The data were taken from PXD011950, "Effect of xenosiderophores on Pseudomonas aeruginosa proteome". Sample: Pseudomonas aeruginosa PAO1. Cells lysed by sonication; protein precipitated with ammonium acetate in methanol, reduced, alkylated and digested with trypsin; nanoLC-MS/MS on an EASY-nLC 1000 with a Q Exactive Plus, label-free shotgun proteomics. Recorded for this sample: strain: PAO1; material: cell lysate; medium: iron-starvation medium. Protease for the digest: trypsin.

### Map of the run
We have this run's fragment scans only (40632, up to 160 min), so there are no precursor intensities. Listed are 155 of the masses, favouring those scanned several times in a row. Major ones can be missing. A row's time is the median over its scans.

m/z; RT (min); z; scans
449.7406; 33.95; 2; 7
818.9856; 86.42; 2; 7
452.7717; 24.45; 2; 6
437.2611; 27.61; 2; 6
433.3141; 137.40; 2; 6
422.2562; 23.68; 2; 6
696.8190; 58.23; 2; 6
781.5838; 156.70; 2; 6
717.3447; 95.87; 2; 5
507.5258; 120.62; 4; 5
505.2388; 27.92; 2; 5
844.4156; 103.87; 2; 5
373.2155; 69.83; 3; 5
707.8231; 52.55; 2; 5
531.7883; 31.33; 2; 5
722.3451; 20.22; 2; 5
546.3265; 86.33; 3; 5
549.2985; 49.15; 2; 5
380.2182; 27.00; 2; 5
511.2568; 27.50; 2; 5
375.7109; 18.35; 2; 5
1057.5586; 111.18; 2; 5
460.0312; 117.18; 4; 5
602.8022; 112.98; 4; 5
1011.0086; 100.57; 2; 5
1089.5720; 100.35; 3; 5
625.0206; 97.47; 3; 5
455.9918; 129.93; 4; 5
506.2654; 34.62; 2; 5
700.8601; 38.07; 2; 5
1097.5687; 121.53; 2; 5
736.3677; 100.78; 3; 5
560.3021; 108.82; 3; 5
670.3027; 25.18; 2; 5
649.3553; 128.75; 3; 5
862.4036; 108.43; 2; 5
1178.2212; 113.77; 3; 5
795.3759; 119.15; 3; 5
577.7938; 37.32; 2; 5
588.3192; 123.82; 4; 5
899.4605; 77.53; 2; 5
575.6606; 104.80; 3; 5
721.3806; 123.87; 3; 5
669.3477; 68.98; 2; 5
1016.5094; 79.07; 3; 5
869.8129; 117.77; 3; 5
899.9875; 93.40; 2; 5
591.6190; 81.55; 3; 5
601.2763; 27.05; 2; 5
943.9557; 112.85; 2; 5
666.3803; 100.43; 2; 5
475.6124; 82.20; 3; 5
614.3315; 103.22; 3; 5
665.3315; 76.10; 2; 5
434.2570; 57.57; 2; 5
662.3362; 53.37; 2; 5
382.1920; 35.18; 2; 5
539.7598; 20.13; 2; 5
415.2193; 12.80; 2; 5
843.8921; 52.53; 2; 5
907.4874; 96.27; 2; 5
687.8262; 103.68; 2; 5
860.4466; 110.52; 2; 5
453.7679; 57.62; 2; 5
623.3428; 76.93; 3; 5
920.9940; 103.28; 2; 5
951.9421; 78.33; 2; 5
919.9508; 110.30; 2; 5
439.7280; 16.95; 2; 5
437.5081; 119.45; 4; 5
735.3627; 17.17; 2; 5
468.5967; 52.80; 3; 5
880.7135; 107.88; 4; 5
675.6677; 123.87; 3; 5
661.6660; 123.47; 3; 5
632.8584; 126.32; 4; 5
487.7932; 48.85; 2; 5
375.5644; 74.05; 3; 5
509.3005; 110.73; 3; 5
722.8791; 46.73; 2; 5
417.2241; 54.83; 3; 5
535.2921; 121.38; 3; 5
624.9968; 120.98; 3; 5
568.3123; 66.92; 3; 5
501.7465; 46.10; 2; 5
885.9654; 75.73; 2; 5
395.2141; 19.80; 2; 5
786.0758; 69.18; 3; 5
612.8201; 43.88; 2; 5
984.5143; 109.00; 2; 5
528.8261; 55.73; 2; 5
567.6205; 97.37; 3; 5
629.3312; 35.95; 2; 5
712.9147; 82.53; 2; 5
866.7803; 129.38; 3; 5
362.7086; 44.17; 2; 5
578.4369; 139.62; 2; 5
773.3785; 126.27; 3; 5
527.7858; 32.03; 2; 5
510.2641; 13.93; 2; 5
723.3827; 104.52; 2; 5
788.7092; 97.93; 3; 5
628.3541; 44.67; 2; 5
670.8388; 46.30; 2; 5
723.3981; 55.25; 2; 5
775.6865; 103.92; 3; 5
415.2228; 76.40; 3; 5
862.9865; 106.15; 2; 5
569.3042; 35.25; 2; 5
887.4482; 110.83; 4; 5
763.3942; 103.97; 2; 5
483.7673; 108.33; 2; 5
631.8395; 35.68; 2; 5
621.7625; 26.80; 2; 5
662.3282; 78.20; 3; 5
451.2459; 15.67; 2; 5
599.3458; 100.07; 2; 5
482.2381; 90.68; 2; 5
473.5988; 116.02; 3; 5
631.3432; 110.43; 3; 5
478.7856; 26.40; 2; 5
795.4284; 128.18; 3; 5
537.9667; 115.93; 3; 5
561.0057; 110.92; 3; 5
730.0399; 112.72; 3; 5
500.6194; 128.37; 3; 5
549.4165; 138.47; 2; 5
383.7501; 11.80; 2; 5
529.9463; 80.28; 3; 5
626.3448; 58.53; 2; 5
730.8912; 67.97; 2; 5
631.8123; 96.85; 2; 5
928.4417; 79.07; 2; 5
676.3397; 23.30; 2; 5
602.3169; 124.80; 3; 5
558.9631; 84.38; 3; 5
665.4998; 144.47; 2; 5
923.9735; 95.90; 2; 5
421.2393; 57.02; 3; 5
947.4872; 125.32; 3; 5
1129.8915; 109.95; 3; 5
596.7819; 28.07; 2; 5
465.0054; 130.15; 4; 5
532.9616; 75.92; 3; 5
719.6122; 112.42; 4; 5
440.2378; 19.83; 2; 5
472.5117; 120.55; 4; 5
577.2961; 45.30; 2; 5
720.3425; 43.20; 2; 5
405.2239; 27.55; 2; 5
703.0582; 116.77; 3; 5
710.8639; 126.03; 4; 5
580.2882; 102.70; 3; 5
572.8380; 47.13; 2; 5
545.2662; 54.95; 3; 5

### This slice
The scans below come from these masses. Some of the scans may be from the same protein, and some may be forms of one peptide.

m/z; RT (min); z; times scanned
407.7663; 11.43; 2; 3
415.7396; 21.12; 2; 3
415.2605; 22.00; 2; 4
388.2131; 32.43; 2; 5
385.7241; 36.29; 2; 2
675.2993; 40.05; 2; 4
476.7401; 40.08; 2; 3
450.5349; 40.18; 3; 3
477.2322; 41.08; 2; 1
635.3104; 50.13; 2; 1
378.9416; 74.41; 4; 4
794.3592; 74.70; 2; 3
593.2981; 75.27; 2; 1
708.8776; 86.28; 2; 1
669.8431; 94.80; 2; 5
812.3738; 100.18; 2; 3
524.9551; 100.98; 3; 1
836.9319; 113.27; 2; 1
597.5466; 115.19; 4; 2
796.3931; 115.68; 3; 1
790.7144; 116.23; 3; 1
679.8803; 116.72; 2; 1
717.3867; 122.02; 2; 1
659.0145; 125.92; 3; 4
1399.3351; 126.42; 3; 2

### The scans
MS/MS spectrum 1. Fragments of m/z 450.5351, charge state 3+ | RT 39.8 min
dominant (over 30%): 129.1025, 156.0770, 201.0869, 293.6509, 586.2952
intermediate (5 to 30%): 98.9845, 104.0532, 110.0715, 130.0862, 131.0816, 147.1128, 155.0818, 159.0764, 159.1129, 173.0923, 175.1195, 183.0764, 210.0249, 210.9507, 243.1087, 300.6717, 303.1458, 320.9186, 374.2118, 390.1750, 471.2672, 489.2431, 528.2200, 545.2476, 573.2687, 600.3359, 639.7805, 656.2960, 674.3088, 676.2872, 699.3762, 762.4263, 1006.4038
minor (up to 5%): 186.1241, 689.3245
Peptide: ASGKDNTMNQFH
Certainty: 99%
From: Isocitrate lyase (PA2634, Q9I0K4)
Identified fragments: 104.0532: imm M, 110.0715: imm H, 131.0816: a2, 156.0770: y1, 159.0764: b2, 303.1458: y2, 390.1750: int NQF, 528.2200: y4-NH3, 545.2476: y4, 573.2687: b6, 639.7805: y11^2, 656.2960: b7-H2O, 674.3088: b7, 676.2872: y5, 1006.4038: y8

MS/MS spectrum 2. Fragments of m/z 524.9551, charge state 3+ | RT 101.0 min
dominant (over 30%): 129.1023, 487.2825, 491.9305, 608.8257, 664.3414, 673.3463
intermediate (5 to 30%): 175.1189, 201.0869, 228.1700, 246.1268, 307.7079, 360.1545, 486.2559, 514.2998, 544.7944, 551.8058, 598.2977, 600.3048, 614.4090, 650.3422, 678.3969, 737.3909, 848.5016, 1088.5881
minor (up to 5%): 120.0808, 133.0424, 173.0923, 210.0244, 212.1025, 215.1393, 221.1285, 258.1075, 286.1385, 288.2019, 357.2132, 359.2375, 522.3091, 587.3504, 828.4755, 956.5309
Peptide: VKENEPFDVALRR
Certainty: 99%
From: Small ribosomal subunit protein bS21 (rpsU, Q9I5V8)
Identified fragments: 120.0808: imm F, 175.1189: y1, 228.1700: b2, 286.1385: int DVA, 307.7079: y5^2, 357.2132: b3, 360.1545: int PFD, 487.2825: y8^2, 491.9305: y12^3, 551.8058: y9^2, 600.3048: b5, 608.8257: y10^2, 614.4090: y5, 664.3414: y11-H2O^2, 673.3463: y11^2, 737.3909: y12^2, 956.5309: y8-NH3

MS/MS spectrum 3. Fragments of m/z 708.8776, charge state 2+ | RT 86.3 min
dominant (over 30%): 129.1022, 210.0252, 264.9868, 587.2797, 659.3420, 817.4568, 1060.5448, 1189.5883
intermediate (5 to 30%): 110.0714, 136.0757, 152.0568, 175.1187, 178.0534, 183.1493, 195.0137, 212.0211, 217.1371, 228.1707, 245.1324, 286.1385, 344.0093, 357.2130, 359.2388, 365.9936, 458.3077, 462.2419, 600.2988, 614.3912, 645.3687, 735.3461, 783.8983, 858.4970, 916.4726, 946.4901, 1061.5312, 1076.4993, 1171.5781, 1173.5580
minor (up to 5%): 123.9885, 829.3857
Compared with scan 2, this peptide measures about 156.10 Da lighter. Shared peaks include that scan's b2, b3, b5 and y1. Moved by the same mass, divided by the ion's charge: scan 2's y5 to 458.3077 (y4 here), y12^2 to 659.3420 (y11^2 here).
Peptide: VKENEPFDVALR
Certainty: 99%
From: Small ribosomal subunit protein bS21 (rpsU, Q9I5V8)
Identified fragments: 175.1187: y1, 228.1707: b2, 286.1385: int DVA, 357.2130: b3, 359.2388: y3, 458.3077: y4, 600.2988: b5, 659.3420: y11^2, 817.4568: y7, 946.4901: y8, 1060.5448: y9, 1171.5781: y10-H2O, 1189.5883: y10

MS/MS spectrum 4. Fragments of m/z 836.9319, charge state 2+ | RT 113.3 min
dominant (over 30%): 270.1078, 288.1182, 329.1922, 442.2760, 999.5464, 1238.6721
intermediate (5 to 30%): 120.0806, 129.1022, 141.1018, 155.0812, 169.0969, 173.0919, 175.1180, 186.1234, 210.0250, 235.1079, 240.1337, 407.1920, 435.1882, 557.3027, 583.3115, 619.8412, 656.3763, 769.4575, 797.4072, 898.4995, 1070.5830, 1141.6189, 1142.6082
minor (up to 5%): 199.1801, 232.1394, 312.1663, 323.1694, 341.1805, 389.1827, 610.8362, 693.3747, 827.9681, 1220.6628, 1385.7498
Peptide: ATDFPAATELVDIPGR
Certainty: 99%
From: Immunity protein 52 domain-containing protein (PA3908, Q9HXA5)
Identified fragments: 120.0806: imm F, 141.1018: int PA-CO, 155.0812: b2-H2O, 169.0969: int PA, 173.0919: b2, 175.1180: y1, 232.1394: y2, 240.1337: int PAA, 270.1078: b3-H2O, 288.1182: b3, 312.1663: y3-NH3, 329.1922: y3, 341.1805: int PAAT, 407.1920: a4, 435.1882: b4, 442.2760: y4, 557.3027: y5, 583.3115: int PAATEL, 610.8362: y12-H2O^2, 619.8412: y12^2, 656.3763: y6, 693.3747: y13^2, 769.4575: y7, 898.4995: y8, 999.5464: y9, 1070.5830: y10, 1141.6189: y11, 1220.6628: y12-H2O, 1238.6721: y12, 1385.7498: y13

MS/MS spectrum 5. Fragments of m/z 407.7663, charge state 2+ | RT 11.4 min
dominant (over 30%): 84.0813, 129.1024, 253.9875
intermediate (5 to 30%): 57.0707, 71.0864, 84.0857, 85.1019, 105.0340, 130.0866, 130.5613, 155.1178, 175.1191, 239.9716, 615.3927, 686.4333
Peptide: KAAAAVKR
Certainty: 90%
From: Small ribosomal subunit protein bS21 (rpsU, Q9I5V8)
Identified fragments: 84.0813: imm K-NH3, 175.1191: y1, 615.3927: y6, 686.4333: y7

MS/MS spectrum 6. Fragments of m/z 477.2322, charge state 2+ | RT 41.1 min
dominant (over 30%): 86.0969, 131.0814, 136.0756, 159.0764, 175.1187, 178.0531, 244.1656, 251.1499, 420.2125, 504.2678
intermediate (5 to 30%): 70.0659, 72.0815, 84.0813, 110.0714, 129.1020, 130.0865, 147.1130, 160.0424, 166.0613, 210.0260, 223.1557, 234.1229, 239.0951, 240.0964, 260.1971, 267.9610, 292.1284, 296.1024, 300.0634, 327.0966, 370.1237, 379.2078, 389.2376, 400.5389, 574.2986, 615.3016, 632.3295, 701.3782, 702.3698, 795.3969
Peptide: SAYQN(deam)EIK
Certainty: 99%
From: Isocitrate lyase (PA2634, Q9I0K4)
Identified fragments: 84.0813: imm K-NH3, 86.0969: imm L/I, 129.1020: y1-H2O, 130.0865: y1-NH3, 131.0814: a2, 136.0756: imm Y, 147.1130: y1, 159.0764: b2, 260.1971: y2, 292.1284: int YQ, 389.2376: y3, 504.2678: y4, 615.3016: y5-NH3, 632.3295: y5, 795.3969: y6

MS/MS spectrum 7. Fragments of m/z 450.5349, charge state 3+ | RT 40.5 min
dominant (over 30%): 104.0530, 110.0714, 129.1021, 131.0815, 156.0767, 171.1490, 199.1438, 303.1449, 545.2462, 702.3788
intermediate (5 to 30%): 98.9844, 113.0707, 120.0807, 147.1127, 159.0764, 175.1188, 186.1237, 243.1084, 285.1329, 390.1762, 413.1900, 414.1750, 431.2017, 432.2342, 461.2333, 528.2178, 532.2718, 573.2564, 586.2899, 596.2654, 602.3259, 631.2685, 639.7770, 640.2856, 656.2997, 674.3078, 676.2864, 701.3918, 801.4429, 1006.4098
Same precursor as scan 1. The peaks in common include scan 1's b6, b7, y1, y2, y4, y5, y8 and y11^2.
Peptide: ASGKDNTMNQFH
Certainty: 99%
From: Isocitrate lyase (PA2634, Q9I0K4)
Identified fragments: 104.0530: imm M, 110.0714: imm H, 120.0807: imm F, 131.0815: a2, 156.0767: y1, 159.0764: b2, 186.1237: int GK, 243.1084: int NQ, 285.1329: y2-H2O, 303.1449: y2, 390.1762: int NQF, 413.1900: y3-H2O, 414.1750: y3-NH3, 431.2017: y3, 528.2178: y4-NH3, 545.2462: y4, 573.2564: b6, 596.2654: y10^2, 631.2685: y11-NH3^2, 639.7770: y11^2, 656.2997: b7-H2O, 674.3078: b7, 676.2864: y5, 1006.4098: y8

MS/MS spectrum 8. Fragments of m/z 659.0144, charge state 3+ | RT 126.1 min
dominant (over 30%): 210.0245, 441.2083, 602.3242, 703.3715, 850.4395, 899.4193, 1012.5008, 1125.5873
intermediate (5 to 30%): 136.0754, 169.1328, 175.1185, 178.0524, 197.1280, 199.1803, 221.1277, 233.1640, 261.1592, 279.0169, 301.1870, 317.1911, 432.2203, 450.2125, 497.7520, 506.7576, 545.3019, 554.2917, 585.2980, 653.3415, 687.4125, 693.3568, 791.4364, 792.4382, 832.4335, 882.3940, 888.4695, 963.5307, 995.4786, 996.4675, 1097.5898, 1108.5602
Peptide: QADARELDLLFTGLDAAR
Certainty: 99%
From: Isocitrate lyase (PA2634, Q9I0K4)
Identified fragments: 175.1185: y1, 233.1640: int LF-CO, 261.1592: int LF, 317.1911: y3, 432.2203: y4, 441.2083: b8-H2O^2, 450.2125: b8^2, 497.7520: b9-H2O^2, 506.7576: b9^2, 545.3019: y5, 554.2917: b10-H2O^2, 585.2980: y6-NH3, 602.3242: y6, 653.3415: parent-NH3^3, 703.3715: y7, 832.4335: y8-H2O, 850.4395: y8, 882.3940: b8-NH3, 888.4695: y16^2, 899.4193: b8, 963.5307: y9, 995.4786: b9-NH3, 1012.5008: b9, 1097.5898: a10, 1108.5602: b10-NH3, 1125.5873: b10

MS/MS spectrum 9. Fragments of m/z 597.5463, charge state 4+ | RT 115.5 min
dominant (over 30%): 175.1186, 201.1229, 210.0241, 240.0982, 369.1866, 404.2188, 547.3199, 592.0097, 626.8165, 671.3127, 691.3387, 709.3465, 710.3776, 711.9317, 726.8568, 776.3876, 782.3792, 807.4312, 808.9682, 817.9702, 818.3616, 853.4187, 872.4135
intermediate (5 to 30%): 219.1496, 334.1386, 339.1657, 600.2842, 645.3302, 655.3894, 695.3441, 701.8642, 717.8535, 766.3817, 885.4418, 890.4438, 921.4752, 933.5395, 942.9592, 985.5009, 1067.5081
Peptide: QQVFDAFVAEGKDVSAYDRNK
Certainty: 99%
From: Isocitrate lyase (PA2634, Q9I0K4)
Identified fragments: 240.0982: b2-NH3, 334.1386: int FDA, 339.1657: b3-NH3, 626.8165: y11^2, 671.3127: b6-H2O, 691.3387: y12^2, 695.3441: y5, 709.3465: b13-H2O^2, 717.8535: y13-H2O^2, 726.8568: y13^2, 766.3817: y6, 776.3876: y14^2, 853.4187: y7, 885.4418: y16^2, 942.9592: y17^2, 1067.5081: y9

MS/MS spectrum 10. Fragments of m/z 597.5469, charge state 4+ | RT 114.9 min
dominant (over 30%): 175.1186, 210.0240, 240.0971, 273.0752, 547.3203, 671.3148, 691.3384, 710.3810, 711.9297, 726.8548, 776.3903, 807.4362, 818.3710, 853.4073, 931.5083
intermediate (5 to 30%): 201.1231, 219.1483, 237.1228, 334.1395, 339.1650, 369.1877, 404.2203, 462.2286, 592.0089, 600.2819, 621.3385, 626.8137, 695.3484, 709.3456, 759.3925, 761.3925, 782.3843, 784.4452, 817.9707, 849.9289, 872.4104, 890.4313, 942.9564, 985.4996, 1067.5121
The same precursor as scan 9. The peaks in common include that scan's y5, y7, y9, y11^2, y12^2, y13^2, y14^2 and y17^2.
Peptide: QQVFDAFVAEGKDVSAYDRNK
Certainty: 90%
From: Isocitrate lyase (PA2634, Q9I0K4)
Identified fragments: 240.0971: b2-NH3, 334.1395: int FDA, 339.1650: b3-NH3, 600.2819: b5-H2O, 626.8137: y11^2, 671.3148: b6-H2O, 691.3384: y12^2, 695.3484: y5, 709.3456: b13-H2O^2, 726.8548: y13^2, 776.3903: y14^2, 818.3710: b7-H2O, 849.9289: y15^2, 853.4073: y7, 942.9564: y17^2, 1067.5121: y9

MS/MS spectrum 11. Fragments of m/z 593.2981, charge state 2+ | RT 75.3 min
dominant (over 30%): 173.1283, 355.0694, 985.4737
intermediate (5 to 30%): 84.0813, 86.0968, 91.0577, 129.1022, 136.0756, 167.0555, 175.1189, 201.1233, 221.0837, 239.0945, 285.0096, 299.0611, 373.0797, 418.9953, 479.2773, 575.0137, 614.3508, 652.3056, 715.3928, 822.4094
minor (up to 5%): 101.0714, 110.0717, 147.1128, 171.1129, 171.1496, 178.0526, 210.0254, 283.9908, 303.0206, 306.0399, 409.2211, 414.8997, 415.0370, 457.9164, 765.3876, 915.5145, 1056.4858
Peptide: TVYGLNEYAR
Certainty: 99%
From: Retropepsin-like aspartic endopeptidase domain-containing protein (PA1768, Q9I2X1)
Identified fragments: 86.0968: imm L/I, 136.0756: imm Y, 173.1283: a2, 175.1189: y1, 201.1233: b2, 409.2211: y3, 652.3056: y5, 765.3876: y6, 822.4094: y7, 985.4737: y8

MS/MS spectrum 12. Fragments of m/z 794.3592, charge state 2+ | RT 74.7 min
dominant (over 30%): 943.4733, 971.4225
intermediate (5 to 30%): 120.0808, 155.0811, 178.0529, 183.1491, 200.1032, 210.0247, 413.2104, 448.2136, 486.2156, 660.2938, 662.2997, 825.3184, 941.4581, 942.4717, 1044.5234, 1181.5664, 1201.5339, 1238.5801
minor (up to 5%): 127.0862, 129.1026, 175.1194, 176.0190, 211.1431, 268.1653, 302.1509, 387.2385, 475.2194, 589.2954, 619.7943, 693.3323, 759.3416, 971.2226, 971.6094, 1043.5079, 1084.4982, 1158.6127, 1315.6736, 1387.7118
Peptide: SDFGPLPDQSMHEK
Certainty: 99%
From: Isocitrate lyase (PA2634, Q9I0K4)
Identified fragments: 120.0808: imm F, 127.0862: int GP-CO, 129.1026: y1-H2O, 155.0811: int GP, 183.1491: int PL-CO, 211.1431: int PL, 268.1653: int GPL, 302.1509: int FGP, 413.2104: y3, 486.2156: y8^2, 619.7943: y11^2, 693.3323: y12^2, 759.3416: y6, 971.4225: y8, 1084.4982: y9, 1181.5664: y10, 1238.5801: y11

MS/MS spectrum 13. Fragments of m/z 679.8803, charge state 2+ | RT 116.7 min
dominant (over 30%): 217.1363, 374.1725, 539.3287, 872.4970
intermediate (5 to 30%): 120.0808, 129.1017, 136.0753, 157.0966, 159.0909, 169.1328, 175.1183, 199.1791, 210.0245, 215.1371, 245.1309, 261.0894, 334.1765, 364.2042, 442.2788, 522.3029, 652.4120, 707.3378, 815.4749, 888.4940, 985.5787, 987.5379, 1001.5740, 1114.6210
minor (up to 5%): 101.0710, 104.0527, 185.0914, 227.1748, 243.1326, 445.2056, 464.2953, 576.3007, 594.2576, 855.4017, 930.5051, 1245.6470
Peptide: LMELGYLPPLRG
Certainty: 99%
From: Immunity protein 52 domain-containing protein (PA3908, Q9HXA5)
Identified fragments: 104.0527: imm M, 136.0753: imm Y, 215.1371: int EL-CO, 217.1363: a2, 243.1326: int EL, 245.1309: b2, 261.0894: int ME, 334.1765: int LGY, 374.1725: b3, 442.2788: y4, 464.2953: int PPLR, 522.3029: y5-NH3, 539.3287: y5, 652.4120: y6, 707.3378: b6, 815.4749: y7, 872.4970: y8, 985.5787: y9, 1114.6210: y10

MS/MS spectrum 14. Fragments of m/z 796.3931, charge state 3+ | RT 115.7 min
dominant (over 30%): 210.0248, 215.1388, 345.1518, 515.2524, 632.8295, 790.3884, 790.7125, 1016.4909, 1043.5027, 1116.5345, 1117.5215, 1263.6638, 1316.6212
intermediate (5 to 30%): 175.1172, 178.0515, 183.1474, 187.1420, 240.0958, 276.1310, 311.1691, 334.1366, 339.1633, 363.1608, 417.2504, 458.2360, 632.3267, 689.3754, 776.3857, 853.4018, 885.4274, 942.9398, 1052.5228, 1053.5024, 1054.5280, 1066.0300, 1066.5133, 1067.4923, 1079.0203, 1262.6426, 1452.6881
Same neutral mass as scan 10, at another charge. Shared peaks include that scan's y7, y9, y14^2 and y17^2.
Peptide: QQVFDAFVAEGKDVSAYDRNK
Certainty: 90%
From: Isocitrate lyase (PA2634, Q9I0K4)
Identified fragments: 240.0958: b2-NH3, 334.1366: int FDA, 339.1633: b3-NH3, 417.2504: y3, 515.2524: y4-NH3, 776.3857: y14^2, 790.3884: parent-H2O^3, 790.7125: parent-NH3^3, 853.4018: y7, 885.4274: y16^2, 942.9398: y17^2, 1016.4909: y18^2, 1066.0300: y19^2, 1067.4923: y9, 1117.5215: b10-H2O, 1452.6881: y13

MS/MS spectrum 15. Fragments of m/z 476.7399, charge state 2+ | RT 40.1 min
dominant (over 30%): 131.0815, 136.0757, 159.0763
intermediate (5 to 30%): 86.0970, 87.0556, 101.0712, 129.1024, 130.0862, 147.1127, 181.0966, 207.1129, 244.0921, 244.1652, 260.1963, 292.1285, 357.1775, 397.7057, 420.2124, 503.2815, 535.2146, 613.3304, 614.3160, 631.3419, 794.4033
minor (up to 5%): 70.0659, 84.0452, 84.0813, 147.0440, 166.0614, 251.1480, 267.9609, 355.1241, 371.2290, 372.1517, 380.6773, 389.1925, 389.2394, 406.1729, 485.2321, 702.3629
Relative to scan 6, the neutral mass is about 0.98 Da lighter. Shared peaks include scan 6's b2, y1, y2 and y3. Shifted by that mass: that scan's y4 to 503.2815, y5 to 631.3419, y6 to 794.4033.
Peptide: SAYQNEIK
Certainty: 99%
From: Isocitrate lyase (PA2634, Q9I0K4)
Identified fragments: 84.0452: imm E-H2O, 84.0813: imm K-NH3, 86.0970: imm L/I, 87.0556: imm N, 101.0712: imm Q, 129.1024: y1-H2O, 130.0862: y1-NH3, 131.0815: a2, 136.0757: imm Y, 147.1127: y1, 159.0763: b2, 244.0921: int NE, 260.1963: y2, 292.1285: int YQ, 357.1775: int NEI, 371.2290: y3-H2O, 372.1517: int QNE, 389.1925: y6-NH3^2, 389.2394: y3, 397.7057: y6^2, 406.1729: int YQN, 485.2321: int QNEI, 503.2815: y4, 535.2146: int YQNE, 613.3304: y5-H2O, 614.3160: y5-NH3, 631.3419: y5, 794.4033: y6

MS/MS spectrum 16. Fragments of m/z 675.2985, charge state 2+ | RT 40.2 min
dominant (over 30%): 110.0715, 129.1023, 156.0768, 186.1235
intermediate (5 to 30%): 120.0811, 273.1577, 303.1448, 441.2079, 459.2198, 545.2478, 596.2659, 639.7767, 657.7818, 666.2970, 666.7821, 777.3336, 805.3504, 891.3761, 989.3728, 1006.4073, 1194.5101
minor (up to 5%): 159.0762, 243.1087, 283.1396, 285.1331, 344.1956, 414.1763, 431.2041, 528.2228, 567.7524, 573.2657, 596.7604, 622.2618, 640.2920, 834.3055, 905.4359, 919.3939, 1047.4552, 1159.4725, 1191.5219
The same neutral mass as scan 7, at another charge and at about the same time. Recurring here: that scan's b6, y1, y2, y3, y4, y8, y10^2 and y11^2.
Peptide: ASGKDNTMNQFH
Certainty: 99%
From: Isocitrate lyase (PA2634, Q9I0K4)
Identified fragments: 110.0715: imm H, 120.0811: imm F, 156.0768: y1, 159.0762: b2, 186.1235: int GK, 243.1087: int NQ, 273.1577: int SGK, 285.1331: y2-H2O, 303.1448: y2, 344.1956: b4, 414.1763: y3-NH3, 431.2041: y3, 441.2079: b5-H2O, 459.2198: b5, 528.2228: y4-NH3, 545.2478: y4, 567.7524: y9^2, 573.2657: b6, 596.2659: y10^2, 639.7767: y11^2, 666.2970: parent-H2O^2, 666.7821: parent-NH3^2, 777.3336: y6, 805.3504: b8, 891.3761: y7, 919.3939: b9, 989.3728: y8-NH3, 1006.4073: y8, 1047.4552: b10, 1191.5219: y10, 1194.5101: b11

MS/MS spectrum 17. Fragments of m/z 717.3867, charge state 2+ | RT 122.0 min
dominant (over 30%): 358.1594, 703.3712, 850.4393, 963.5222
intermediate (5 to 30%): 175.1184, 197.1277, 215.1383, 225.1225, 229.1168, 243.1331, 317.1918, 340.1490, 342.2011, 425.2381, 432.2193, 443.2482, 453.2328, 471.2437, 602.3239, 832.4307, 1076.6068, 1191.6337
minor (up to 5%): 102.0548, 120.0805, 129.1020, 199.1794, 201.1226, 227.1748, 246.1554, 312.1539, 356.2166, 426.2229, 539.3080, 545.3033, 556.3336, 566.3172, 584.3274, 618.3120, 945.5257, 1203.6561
Against scan 8, the neutral mass is about 541.26 Da lighter. The peaks in common include that scan's y1, y3, y4, y5, y6, y7, y8 and y9. Shifted by that mass: that scan's b8 to 358.1594 (b3 here), b9 to 471.2437 (b4 here), b10 to 584.3274 (b5 here).
Peptide: ELDLLFTGLDAAR
Certainty: 99%
From: Isocitrate lyase (PA2634, Q9I0K4)
Identified fragments: 102.0548: a1, 120.0805: imm F, 175.1184: y1, 199.1794: int LL-CO, 201.1226: int LD-CO, 215.1383: a2, 225.1225: b2-H2O, 227.1748: int LL, 229.1168: int LD, 243.1331: b2, 246.1554: y2, 317.1918: y3, 340.1490: b3-H2O, 342.2011: int LDL, 358.1594: b3, 432.2193: y4, 443.2482: a4, 453.2328: b4-H2O, 471.2437: b4, 545.3033: y5, 556.3336: a5, 566.3172: b5-H2O, 584.3274: b5, 602.3239: y6, 703.3712: y7, 850.4393: y8, 963.5222: y9, 1076.6068: y10, 1191.6337: y11

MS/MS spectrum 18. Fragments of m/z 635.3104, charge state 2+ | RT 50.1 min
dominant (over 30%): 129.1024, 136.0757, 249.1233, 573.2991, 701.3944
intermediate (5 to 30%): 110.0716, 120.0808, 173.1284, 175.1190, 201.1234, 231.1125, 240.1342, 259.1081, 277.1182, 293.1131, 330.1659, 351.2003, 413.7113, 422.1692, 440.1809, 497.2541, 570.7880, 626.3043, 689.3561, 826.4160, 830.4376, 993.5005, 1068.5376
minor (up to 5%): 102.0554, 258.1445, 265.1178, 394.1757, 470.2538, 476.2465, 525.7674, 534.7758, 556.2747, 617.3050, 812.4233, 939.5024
Peptide: EFYEKPTAER
Certainty: 99%
From: Small ribosomal subunit protein bS21 (rpsU, Q9I5V8)
Identified fragments: 102.0554: a1, 120.0808: imm F, 136.0757: imm Y, 175.1190: y1, 240.1342: int EK-H2O, 249.1233: a2, 258.1445: int EK, 259.1081: b2-H2O, 265.1178: int YE-CO, 277.1182: b2, 293.1131: int YE, 351.2003: y6^2, 422.1692: b3-H2O, 440.1809: b3, 476.2465: y4, 497.2541: y8^2, 556.2747: y5-NH3, 570.7880: y9^2, 573.2991: y5, 626.3043: parent-H2O^2, 701.3944: y6, 812.4233: y7-H2O, 830.4376: y7, 993.5005: y8
Likely interfering peptide: TVEIHSNEIAR/2 at m/z 634.84, with 201.1234: b2, 330.1659: b3, 689.3561: y6, 826.4160: y7, 939.5024: y8, 1068.5376: y9

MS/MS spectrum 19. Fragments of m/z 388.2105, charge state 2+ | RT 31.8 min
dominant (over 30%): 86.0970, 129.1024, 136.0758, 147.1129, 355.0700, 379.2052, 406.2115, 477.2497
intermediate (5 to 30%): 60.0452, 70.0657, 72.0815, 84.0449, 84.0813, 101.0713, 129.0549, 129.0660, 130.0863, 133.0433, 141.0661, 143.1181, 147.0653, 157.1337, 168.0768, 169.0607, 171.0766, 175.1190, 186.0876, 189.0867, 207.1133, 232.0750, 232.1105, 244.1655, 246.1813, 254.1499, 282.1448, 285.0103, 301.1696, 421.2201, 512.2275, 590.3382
Peptide: QGIAC(cam)VK
Certainty: 99%
From: Isocitrate lyase (PA2634, Q9I0K4)
Identified fragments: 72.0815: imm V, 84.0449: imm Q-NH3, 84.0813: imm K-NH3, 86.0970: imm L/I, 101.0713: a1, 129.1024: y1-H2O, 130.0863: y1-NH3, 133.0433: imm C(cam), 147.1129: y1, 168.0768: b2-H2O, 169.0607: b2-NH3, 186.0876: b2, 232.0750: int AC(cam), 246.1813: y2, 282.1448: b3-NH3, 379.2052: parent-H2O^2, 406.2115: y3, 477.2497: y4, 512.2275: b5-H2O, 590.3382: y5

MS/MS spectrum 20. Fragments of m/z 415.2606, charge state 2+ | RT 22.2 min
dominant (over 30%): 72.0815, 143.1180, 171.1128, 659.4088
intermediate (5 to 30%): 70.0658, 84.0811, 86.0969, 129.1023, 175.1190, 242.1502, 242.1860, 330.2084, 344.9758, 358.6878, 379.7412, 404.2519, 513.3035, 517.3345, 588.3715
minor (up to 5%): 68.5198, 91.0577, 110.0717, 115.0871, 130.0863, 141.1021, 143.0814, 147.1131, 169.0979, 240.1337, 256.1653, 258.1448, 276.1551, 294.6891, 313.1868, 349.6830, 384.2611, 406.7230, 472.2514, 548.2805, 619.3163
Peptide: AVAALKEK
Certainty: 99%
From: Isocitrate lyase (PA2634, Q9I0K4)
Identified fragments: 72.0815: imm V, 84.0811: imm K-NH3, 86.0969: imm L/I, 115.0871: int AA-CO, 129.1023: y1-H2O, 130.0863: y1-NH3, 143.0814: int AA, 143.1180: a2, 147.1131: y1, 171.1128: b2, 242.1502: b3, 242.1860: int LK, 256.1653: int AAL, 258.1448: y2-H2O, 276.1551: y2, 294.6891: y5^2, 313.1868: b4, 330.2084: y6^2, 379.7412: y7^2, 384.2611: int AALK, 404.2519: y3, 517.3345: y4, 588.3715: y5, 659.4088: y6

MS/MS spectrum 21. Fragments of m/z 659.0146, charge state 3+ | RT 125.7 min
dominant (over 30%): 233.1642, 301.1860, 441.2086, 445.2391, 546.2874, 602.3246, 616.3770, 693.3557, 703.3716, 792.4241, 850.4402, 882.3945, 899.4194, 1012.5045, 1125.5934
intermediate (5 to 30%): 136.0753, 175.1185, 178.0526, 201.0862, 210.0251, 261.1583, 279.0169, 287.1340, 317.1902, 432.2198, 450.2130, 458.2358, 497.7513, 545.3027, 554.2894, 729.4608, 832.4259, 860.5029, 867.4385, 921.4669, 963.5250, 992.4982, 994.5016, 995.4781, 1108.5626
Same precursor as scan 8 and at about the same time. Shared peaks include scan 8's y1, y3, y4, y5, y6, y7, y8 and y9.
Peptide: QADARELDLLFTGLDAAR
Certainty: 99%
From: Isocitrate lyase (PA2634, Q9I0K4)
Identified fragments: 175.1185: y1, 233.1642: int LF-CO, 261.1583: int LF, 287.1340: a3, 317.1902: y3, 432.2198: y4, 441.2086: b8-H2O^2, 450.2130: b8^2, 497.7513: b9-H2O^2, 545.3027: y5, 554.2894: b10-H2O^2, 602.3246: y6, 703.3716: y7, 832.4259: y8-H2O, 850.4402: y8, 882.3945: b8-NH3, 899.4194: b8, 963.5250: y9, 994.5016: b9-H2O, 995.4781: b9-NH3, 1012.5045: b9, 1108.5626: b10-NH3, 1125.5934: b10

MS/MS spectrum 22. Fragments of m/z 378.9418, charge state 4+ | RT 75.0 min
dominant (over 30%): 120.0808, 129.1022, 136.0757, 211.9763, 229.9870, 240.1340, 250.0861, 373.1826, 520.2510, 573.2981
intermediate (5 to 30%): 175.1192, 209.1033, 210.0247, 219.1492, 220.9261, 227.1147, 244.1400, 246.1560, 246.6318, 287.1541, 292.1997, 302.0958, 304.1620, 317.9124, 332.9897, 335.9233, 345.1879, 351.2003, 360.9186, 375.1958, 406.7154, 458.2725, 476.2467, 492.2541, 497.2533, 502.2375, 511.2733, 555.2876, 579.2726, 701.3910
Against scan 18, this peptide measures about 243.13 Da heavier. The peaks in common include scan 18's y1, y4, y5, y6, y6^2 and y8^2. Shifted by that mass: scan 18's b2 to 520.2510 (b4 here).
Peptide: SREFYEKPTAER
Certainty: 99%
From: Small ribosomal subunit protein bS21 (rpsU, Q9I5V8)
Identified fragments: 120.0808: imm F, 136.0757: imm Y, 175.1192: y1, 227.1147: b2-NH3, 244.1400: b2, 287.1541: y5^2, 304.1620: y2, 345.1879: a3, 351.2003: y6^2, 373.1826: b3, 375.1958: y3, 406.7154: y7-H2O^2, 476.2467: y4, 492.2541: a4, 497.2533: y8^2, 502.2375: b4-H2O, 520.2510: b4, 555.2876: y5-H2O, 573.2981: y5, 701.3910: y6

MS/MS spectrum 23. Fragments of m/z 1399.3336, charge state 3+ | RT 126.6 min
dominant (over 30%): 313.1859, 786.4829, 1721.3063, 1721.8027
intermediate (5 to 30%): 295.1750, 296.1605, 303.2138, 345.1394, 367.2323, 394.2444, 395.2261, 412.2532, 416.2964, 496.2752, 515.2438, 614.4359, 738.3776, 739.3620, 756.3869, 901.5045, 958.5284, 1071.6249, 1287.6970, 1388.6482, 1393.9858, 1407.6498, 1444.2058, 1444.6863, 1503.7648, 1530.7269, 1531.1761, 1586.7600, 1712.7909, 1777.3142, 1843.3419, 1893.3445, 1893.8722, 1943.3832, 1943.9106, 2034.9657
Peptide: QIAVTNEPGDLGDLYNSFLDC(cam)EEISESELGNGDVVIKR
Certainty: 60%
From: Isocitrate lyase (PA2634, Q9I0K4), if the peptide is right
Identified fragments: 295.1750: b3-H2O, 296.1605: b3-NH3, 303.2138: y2, 313.1859: b3, 345.1394: int TNE, 394.2444: b4-H2O, 395.2261: b4-NH3, 412.2532: b4, 416.2964: y3, 496.2752: b5-NH3, 614.4359: y5, 738.3776: b7-H2O, 739.3620: b7-NH3, 756.3869: b7, 786.4829: y7, 1586.7600: b15

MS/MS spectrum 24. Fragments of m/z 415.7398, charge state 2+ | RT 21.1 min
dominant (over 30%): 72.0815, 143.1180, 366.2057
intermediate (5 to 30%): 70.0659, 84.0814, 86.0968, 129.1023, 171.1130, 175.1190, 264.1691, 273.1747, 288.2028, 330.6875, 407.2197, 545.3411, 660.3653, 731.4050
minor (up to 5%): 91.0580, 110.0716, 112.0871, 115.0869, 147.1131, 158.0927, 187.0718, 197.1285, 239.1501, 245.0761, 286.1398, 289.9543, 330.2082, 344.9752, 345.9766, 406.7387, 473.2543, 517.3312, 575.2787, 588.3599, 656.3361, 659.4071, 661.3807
Peptide: VADEKIR
Certainty: 75%
From: Isocitrate lyase (PA2634, Q9I0K4), if the peptide is right
Identified fragments: 72.0815: imm V, 84.0814: imm K-NH3, 86.0968: imm L/I, 112.0871: imm R-NH3, 143.1180: a2, 158.0927: y1-NH3, 171.1130: b2, 175.1190: y1, 187.0718: int AD, 245.0761: int DE, 264.1691: y4-H2O^2, 273.1747: y4^2, 286.1398: b3, 288.2028: y2, 330.6875: y5^2, 366.2057: y6^2, 406.7387: parent-H2O^2, 545.3411: y4, 660.3653: y5, 731.4050: y6

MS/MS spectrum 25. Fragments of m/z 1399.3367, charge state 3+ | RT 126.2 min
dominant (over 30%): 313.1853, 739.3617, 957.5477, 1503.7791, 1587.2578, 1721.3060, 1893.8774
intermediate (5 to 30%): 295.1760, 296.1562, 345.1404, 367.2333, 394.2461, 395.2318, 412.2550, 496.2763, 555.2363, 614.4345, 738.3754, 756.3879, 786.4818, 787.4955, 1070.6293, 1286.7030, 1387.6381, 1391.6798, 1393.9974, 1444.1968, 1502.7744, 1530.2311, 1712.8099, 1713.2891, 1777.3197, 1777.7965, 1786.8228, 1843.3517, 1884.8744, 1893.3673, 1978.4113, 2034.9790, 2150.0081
Peptide: QIAVTNEPGDLGDLYNSFLDC(cam)EEISESELGNGDVVIKR
Certainty: 60%
From: Isocitrate lyase (PA2634, Q9I0K4), if the peptide is right
Identified fragments: 295.1760: b3-H2O, 296.1562: b3-NH3, 313.1853: b3, 345.1404: int TNE, 394.2461: b4-H2O, 395.2318: b4-NH3, 412.2550: b4, 496.2763: b5-NH3, 555.2363: int PGDLGD, 614.4345: y5, 738.3754: b7-H2O, 739.3617: b7-NH3, 756.3879: b7, 786.4818: y7, 957.5477: y9, 1070.6293: y10, 1286.7030: y12, 1502.7744: y14

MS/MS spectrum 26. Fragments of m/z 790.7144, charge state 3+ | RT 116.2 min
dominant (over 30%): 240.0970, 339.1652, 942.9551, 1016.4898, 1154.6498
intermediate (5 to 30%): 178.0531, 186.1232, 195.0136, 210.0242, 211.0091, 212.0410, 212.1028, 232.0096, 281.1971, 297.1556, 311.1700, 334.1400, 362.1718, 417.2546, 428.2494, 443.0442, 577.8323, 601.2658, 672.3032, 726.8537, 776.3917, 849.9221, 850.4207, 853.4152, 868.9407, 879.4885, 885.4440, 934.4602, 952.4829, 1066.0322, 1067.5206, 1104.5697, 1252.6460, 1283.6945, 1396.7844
Compared with scan 9, this peptide measures about 17.03 Da lighter. Shared peaks include scan 9's y7, y9, y13^2, y14^2, y16^2 and y17^2.
Peptide: (pyro)-QQVFDAFVAEGKDVSAYDRNK
Certainty: 99%
From: Isocitrate lyase (PA2634, Q9I0K4)
Identified fragments: 186.1232: int GK, 212.1028: a2, 240.0970: b2, 311.1700: a3, 334.1400: int FDA, 339.1652: b3, 362.1718: int VFD, 417.2546: y3, 601.2658: b5, 672.3032: b6, 726.8537: y13^2, 776.3917: y14^2, 849.9221: y15^2, 850.4207: y15^2 isotope, 853.4152: y7, 885.4440: y16^2, 934.4602: y8-H2O, 942.9551: y17^2, 952.4829: y8, 1016.4898: y18^2, 1066.0322: y19^2, 1067.5206: y9, 1252.6460: y11

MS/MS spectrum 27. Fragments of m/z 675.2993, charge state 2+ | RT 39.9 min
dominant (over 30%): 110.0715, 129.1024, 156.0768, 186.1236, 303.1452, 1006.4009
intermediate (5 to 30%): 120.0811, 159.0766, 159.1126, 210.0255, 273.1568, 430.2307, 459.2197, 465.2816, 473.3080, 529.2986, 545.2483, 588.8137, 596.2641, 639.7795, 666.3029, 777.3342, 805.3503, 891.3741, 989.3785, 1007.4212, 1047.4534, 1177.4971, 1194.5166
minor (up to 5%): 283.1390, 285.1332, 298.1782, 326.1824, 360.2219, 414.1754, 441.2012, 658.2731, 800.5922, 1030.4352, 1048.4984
The same neutral mass as scan 1, at another charge and at about the same time. Recurring here: scan 1's b2, y1, y2, y4, y8 and y11^2.
Peptide: ASGKDNTMNQFH
Certainty: 99%
From: Isocitrate lyase (PA2634, Q9I0K4)
Identified fragments: 110.0715: imm H, 120.0811: imm F, 156.0768: y1, 159.0766: b2, 186.1236: int GK, 273.1568: int SGK, 285.1332: y2-H2O, 303.1452: y2, 326.1824: b4-H2O, 414.1754: y3-NH3, 459.2197: b5, 545.2483: y4, 596.2641: y10^2, 639.7795: y11^2, 777.3342: y6, 805.3503: b8, 891.3741: y7, 989.3785: y8-NH3, 1006.4009: y8, 1030.4352: b10-NH3, 1047.4534: b10, 1177.4971: b11-NH3, 1194.5166: b11

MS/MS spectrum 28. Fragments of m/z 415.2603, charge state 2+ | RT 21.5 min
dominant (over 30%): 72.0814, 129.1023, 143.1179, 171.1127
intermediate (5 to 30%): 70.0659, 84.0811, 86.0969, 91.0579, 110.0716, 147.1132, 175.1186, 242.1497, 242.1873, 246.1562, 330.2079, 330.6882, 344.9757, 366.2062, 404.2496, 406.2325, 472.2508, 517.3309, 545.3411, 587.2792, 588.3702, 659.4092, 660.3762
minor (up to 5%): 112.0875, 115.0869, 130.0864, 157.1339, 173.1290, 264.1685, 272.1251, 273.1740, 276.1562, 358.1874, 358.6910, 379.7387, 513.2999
Same precursor as scan 20. Recurring here: scan 20's y1, y2, y3, y4, y5, y6, y6^2 and y7^2.
Peptide: AVAALKEK
Certainty: 99%
From: Isocitrate lyase (PA2634, Q9I0K4)
Identified fragments: 72.0814: imm V, 84.0811: imm K-NH3, 86.0969: imm L/I, 129.1023: y1-H2O, 130.0864: y1-NH3, 143.1179: a2, 147.1132: y1, 171.1127: b2, 242.1497: b3, 242.1873: int LK, 276.1562: y2, 330.2079: y6^2, 379.7387: y7^2, 404.2496: y3, 517.3309: y4, 588.3702: y5, 659.4092: y6

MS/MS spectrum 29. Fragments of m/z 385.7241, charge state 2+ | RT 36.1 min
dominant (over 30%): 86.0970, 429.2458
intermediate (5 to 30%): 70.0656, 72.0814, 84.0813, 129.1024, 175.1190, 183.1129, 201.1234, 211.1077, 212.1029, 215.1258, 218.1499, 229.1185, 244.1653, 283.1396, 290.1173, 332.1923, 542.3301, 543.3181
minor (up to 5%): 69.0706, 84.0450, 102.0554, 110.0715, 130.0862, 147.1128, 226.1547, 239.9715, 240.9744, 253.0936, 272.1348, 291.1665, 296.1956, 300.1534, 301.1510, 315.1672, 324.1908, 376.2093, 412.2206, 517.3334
Peptide: EVIPNAK
Certainty: 98%
From: Isocitrate lyase (PA2634, Q9I0K4)
Identified fragments: 70.0656: imm P, 72.0814: imm V, 84.0450: imm E-H2O, 84.0813: imm K-NH3, 86.0970: imm L/I, 102.0554: a1, 129.1024: y1-H2O, 130.0862: y1-NH3, 147.1128: y1, 201.1234: a2, 211.1077: b2-H2O, 212.1029: int PN, 215.1258: y4^2, 218.1499: y2, 229.1185: b2, 283.1396: int PNA, 315.1672: y3-NH3, 324.1908: b3-H2O, 332.1923: y3, 412.2206: y4-NH3, 429.2458: y4, 542.3301: y5

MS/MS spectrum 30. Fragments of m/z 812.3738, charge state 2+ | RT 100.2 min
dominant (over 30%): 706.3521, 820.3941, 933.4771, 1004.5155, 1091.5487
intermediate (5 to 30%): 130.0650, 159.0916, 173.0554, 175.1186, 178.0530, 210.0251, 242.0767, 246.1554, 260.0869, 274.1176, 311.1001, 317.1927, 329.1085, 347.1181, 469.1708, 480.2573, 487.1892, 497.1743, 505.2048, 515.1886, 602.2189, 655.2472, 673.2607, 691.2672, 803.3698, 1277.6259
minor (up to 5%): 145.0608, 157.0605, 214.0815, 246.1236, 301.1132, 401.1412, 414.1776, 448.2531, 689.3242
Peptide: N(deam)GSSWSAINPEYAAR
Certainty: 99%
From: Isocitrate lyase (PA2634, Q9I0K4)
Identified fragments: 145.0608: a2, 159.0916: imm W, 173.0554: b2, 175.1186: y1, 242.0767: b3-H2O, 246.1236: int SW-CO, 246.1554: y2, 260.0869: b3, 274.1176: int SW, 317.1927: y3, 329.1085: b4-H2O, 347.1181: b4, 480.2573: y4, 515.1886: b5-H2O, 602.2189: b6-H2O, 673.2607: b7-H2O, 689.3242: y6-NH3, 691.2672: b7, 706.3521: y6, 803.3698: parent-H2O^2, 820.3941: y7, 933.4771: y8, 1004.5155: y9, 1091.5487: y10, 1277.6259: y11

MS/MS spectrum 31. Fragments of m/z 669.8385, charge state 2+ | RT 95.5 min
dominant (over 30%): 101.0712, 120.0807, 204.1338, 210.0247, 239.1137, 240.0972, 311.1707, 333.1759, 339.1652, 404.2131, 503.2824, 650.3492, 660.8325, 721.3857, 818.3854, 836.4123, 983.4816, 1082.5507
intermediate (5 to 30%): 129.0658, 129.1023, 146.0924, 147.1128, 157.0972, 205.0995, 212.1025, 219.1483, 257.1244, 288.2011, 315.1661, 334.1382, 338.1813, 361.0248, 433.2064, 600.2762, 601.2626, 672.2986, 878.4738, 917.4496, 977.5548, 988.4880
Peptide: QQVFDAFVAEGK
Certainty: 99%
From: Isocitrate lyase (PA2634, Q9I0K4)
Identified fragments: 101.0712: a1, 120.0807: imm F, 129.1023: y1-H2O, 147.1128: y1, 204.1338: y2, 239.1137: b2-H2O, 240.0972: b2-NH3, 257.1244: b2, 315.1661: y3-H2O, 333.1759: y3, 334.1382: int FDA, 338.1813: b3-H2O, 339.1652: b3-NH3, 404.2131: y4, 433.2064: int VFDA, 503.2824: y5, 600.2762: b5-H2O, 601.2626: b5-NH3, 650.3492: y6, 660.8325: parent-H2O^2, 672.2986: b6-NH3, 721.3857: y7, 818.3854: b7-H2O, 836.4123: y8, 917.4496: b8-H2O, 983.4816: y9, 988.4880: b9-H2O, 1082.5507: y10

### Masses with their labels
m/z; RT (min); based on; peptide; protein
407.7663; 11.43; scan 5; KAAAAVKR; rpsU
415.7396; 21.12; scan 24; VADEKIR (uncertain); PA2634, if the peptide is right
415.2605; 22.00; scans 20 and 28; AVAALKEK; PA2634
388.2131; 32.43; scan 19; QGIAC(cam)VK; PA2634
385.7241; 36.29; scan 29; EVIPNAK; PA2634
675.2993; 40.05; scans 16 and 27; ASGKDNTMNQFH; PA2634
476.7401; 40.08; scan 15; SAYQNEIK; PA2634
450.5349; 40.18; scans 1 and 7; ASGKDNTMNQFH; PA2634
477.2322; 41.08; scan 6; SAYQN(deam)EIK; PA2634
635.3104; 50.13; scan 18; EFYEKPTAER; rpsU
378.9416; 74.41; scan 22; SREFYEKPTAER; rpsU
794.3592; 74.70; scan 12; SDFGPLPDQSMHEK; PA2634
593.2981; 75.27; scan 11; TVYGLNEYAR; Retropepsin-like aspartic endopeptidase domain-containing protein (Q9I2X1)
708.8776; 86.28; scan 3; VKENEPFDVALR; rpsU
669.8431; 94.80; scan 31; QQVFDAFVAEGK; PA2634
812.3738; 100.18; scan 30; N(deam)GSSWSAINPEYAAR; PA2634
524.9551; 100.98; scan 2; VKENEPFDVALRR; rpsU
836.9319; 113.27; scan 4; ATDFPAATELVDIPGR; Immunity protein 52 domain-containing protein (Q9HXA5)
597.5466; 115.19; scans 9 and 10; QQVFDAFVAEGKDVSAYDRNK; PA2634
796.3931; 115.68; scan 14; QQVFDAFVAEGKDVSAYDRNK; PA2634
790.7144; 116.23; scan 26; (pyro)-QQVFDAFVAEGKDVSAYDRNK; PA2634
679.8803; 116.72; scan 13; LMELGYLPPLRG; Immunity protein 52 domain-containing protein (Q9HXA5)
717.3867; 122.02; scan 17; ELDLLFTGLDAAR; PA2634
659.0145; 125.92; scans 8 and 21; QADARELDLLFTGLDAAR; PA2634
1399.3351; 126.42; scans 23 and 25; QIAVTNEPGDLGDLYNSFLDC(cam)EEISESELGNGDVVIKR (uncertain); PA2634, if the peptide is right

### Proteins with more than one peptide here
- Scans 1, 6, 7, 8, 9, 10, 12, 14, 15, 16, 17, 19, 20, 21, 26, 27, 28, 29, 30 and 31: 11 peptides of Isocitrate lyase (PA2634, Q9I0K4). These scans cover residues 2-32, 110-123, 139-156, 370-376, 393-413, 489-495 and 520-531 of its 531 residues. Scans 23, 24 and 25 may belong here too.
- Scans 2, 3, 5, 18 and 22: 5 peptides of Small ribosomal subunit protein bS21 (rpsU, Q9I5V8). These scans cover residues 6-18, 34-45 and 48-55 of its 71 residues.
- Scans 4 and 13: 2 peptides of Immunity protein 52 domain-containing protein (PA3908, Q9HXA5). These scans cover residues 184-199 and 228-239 of its 239 residues.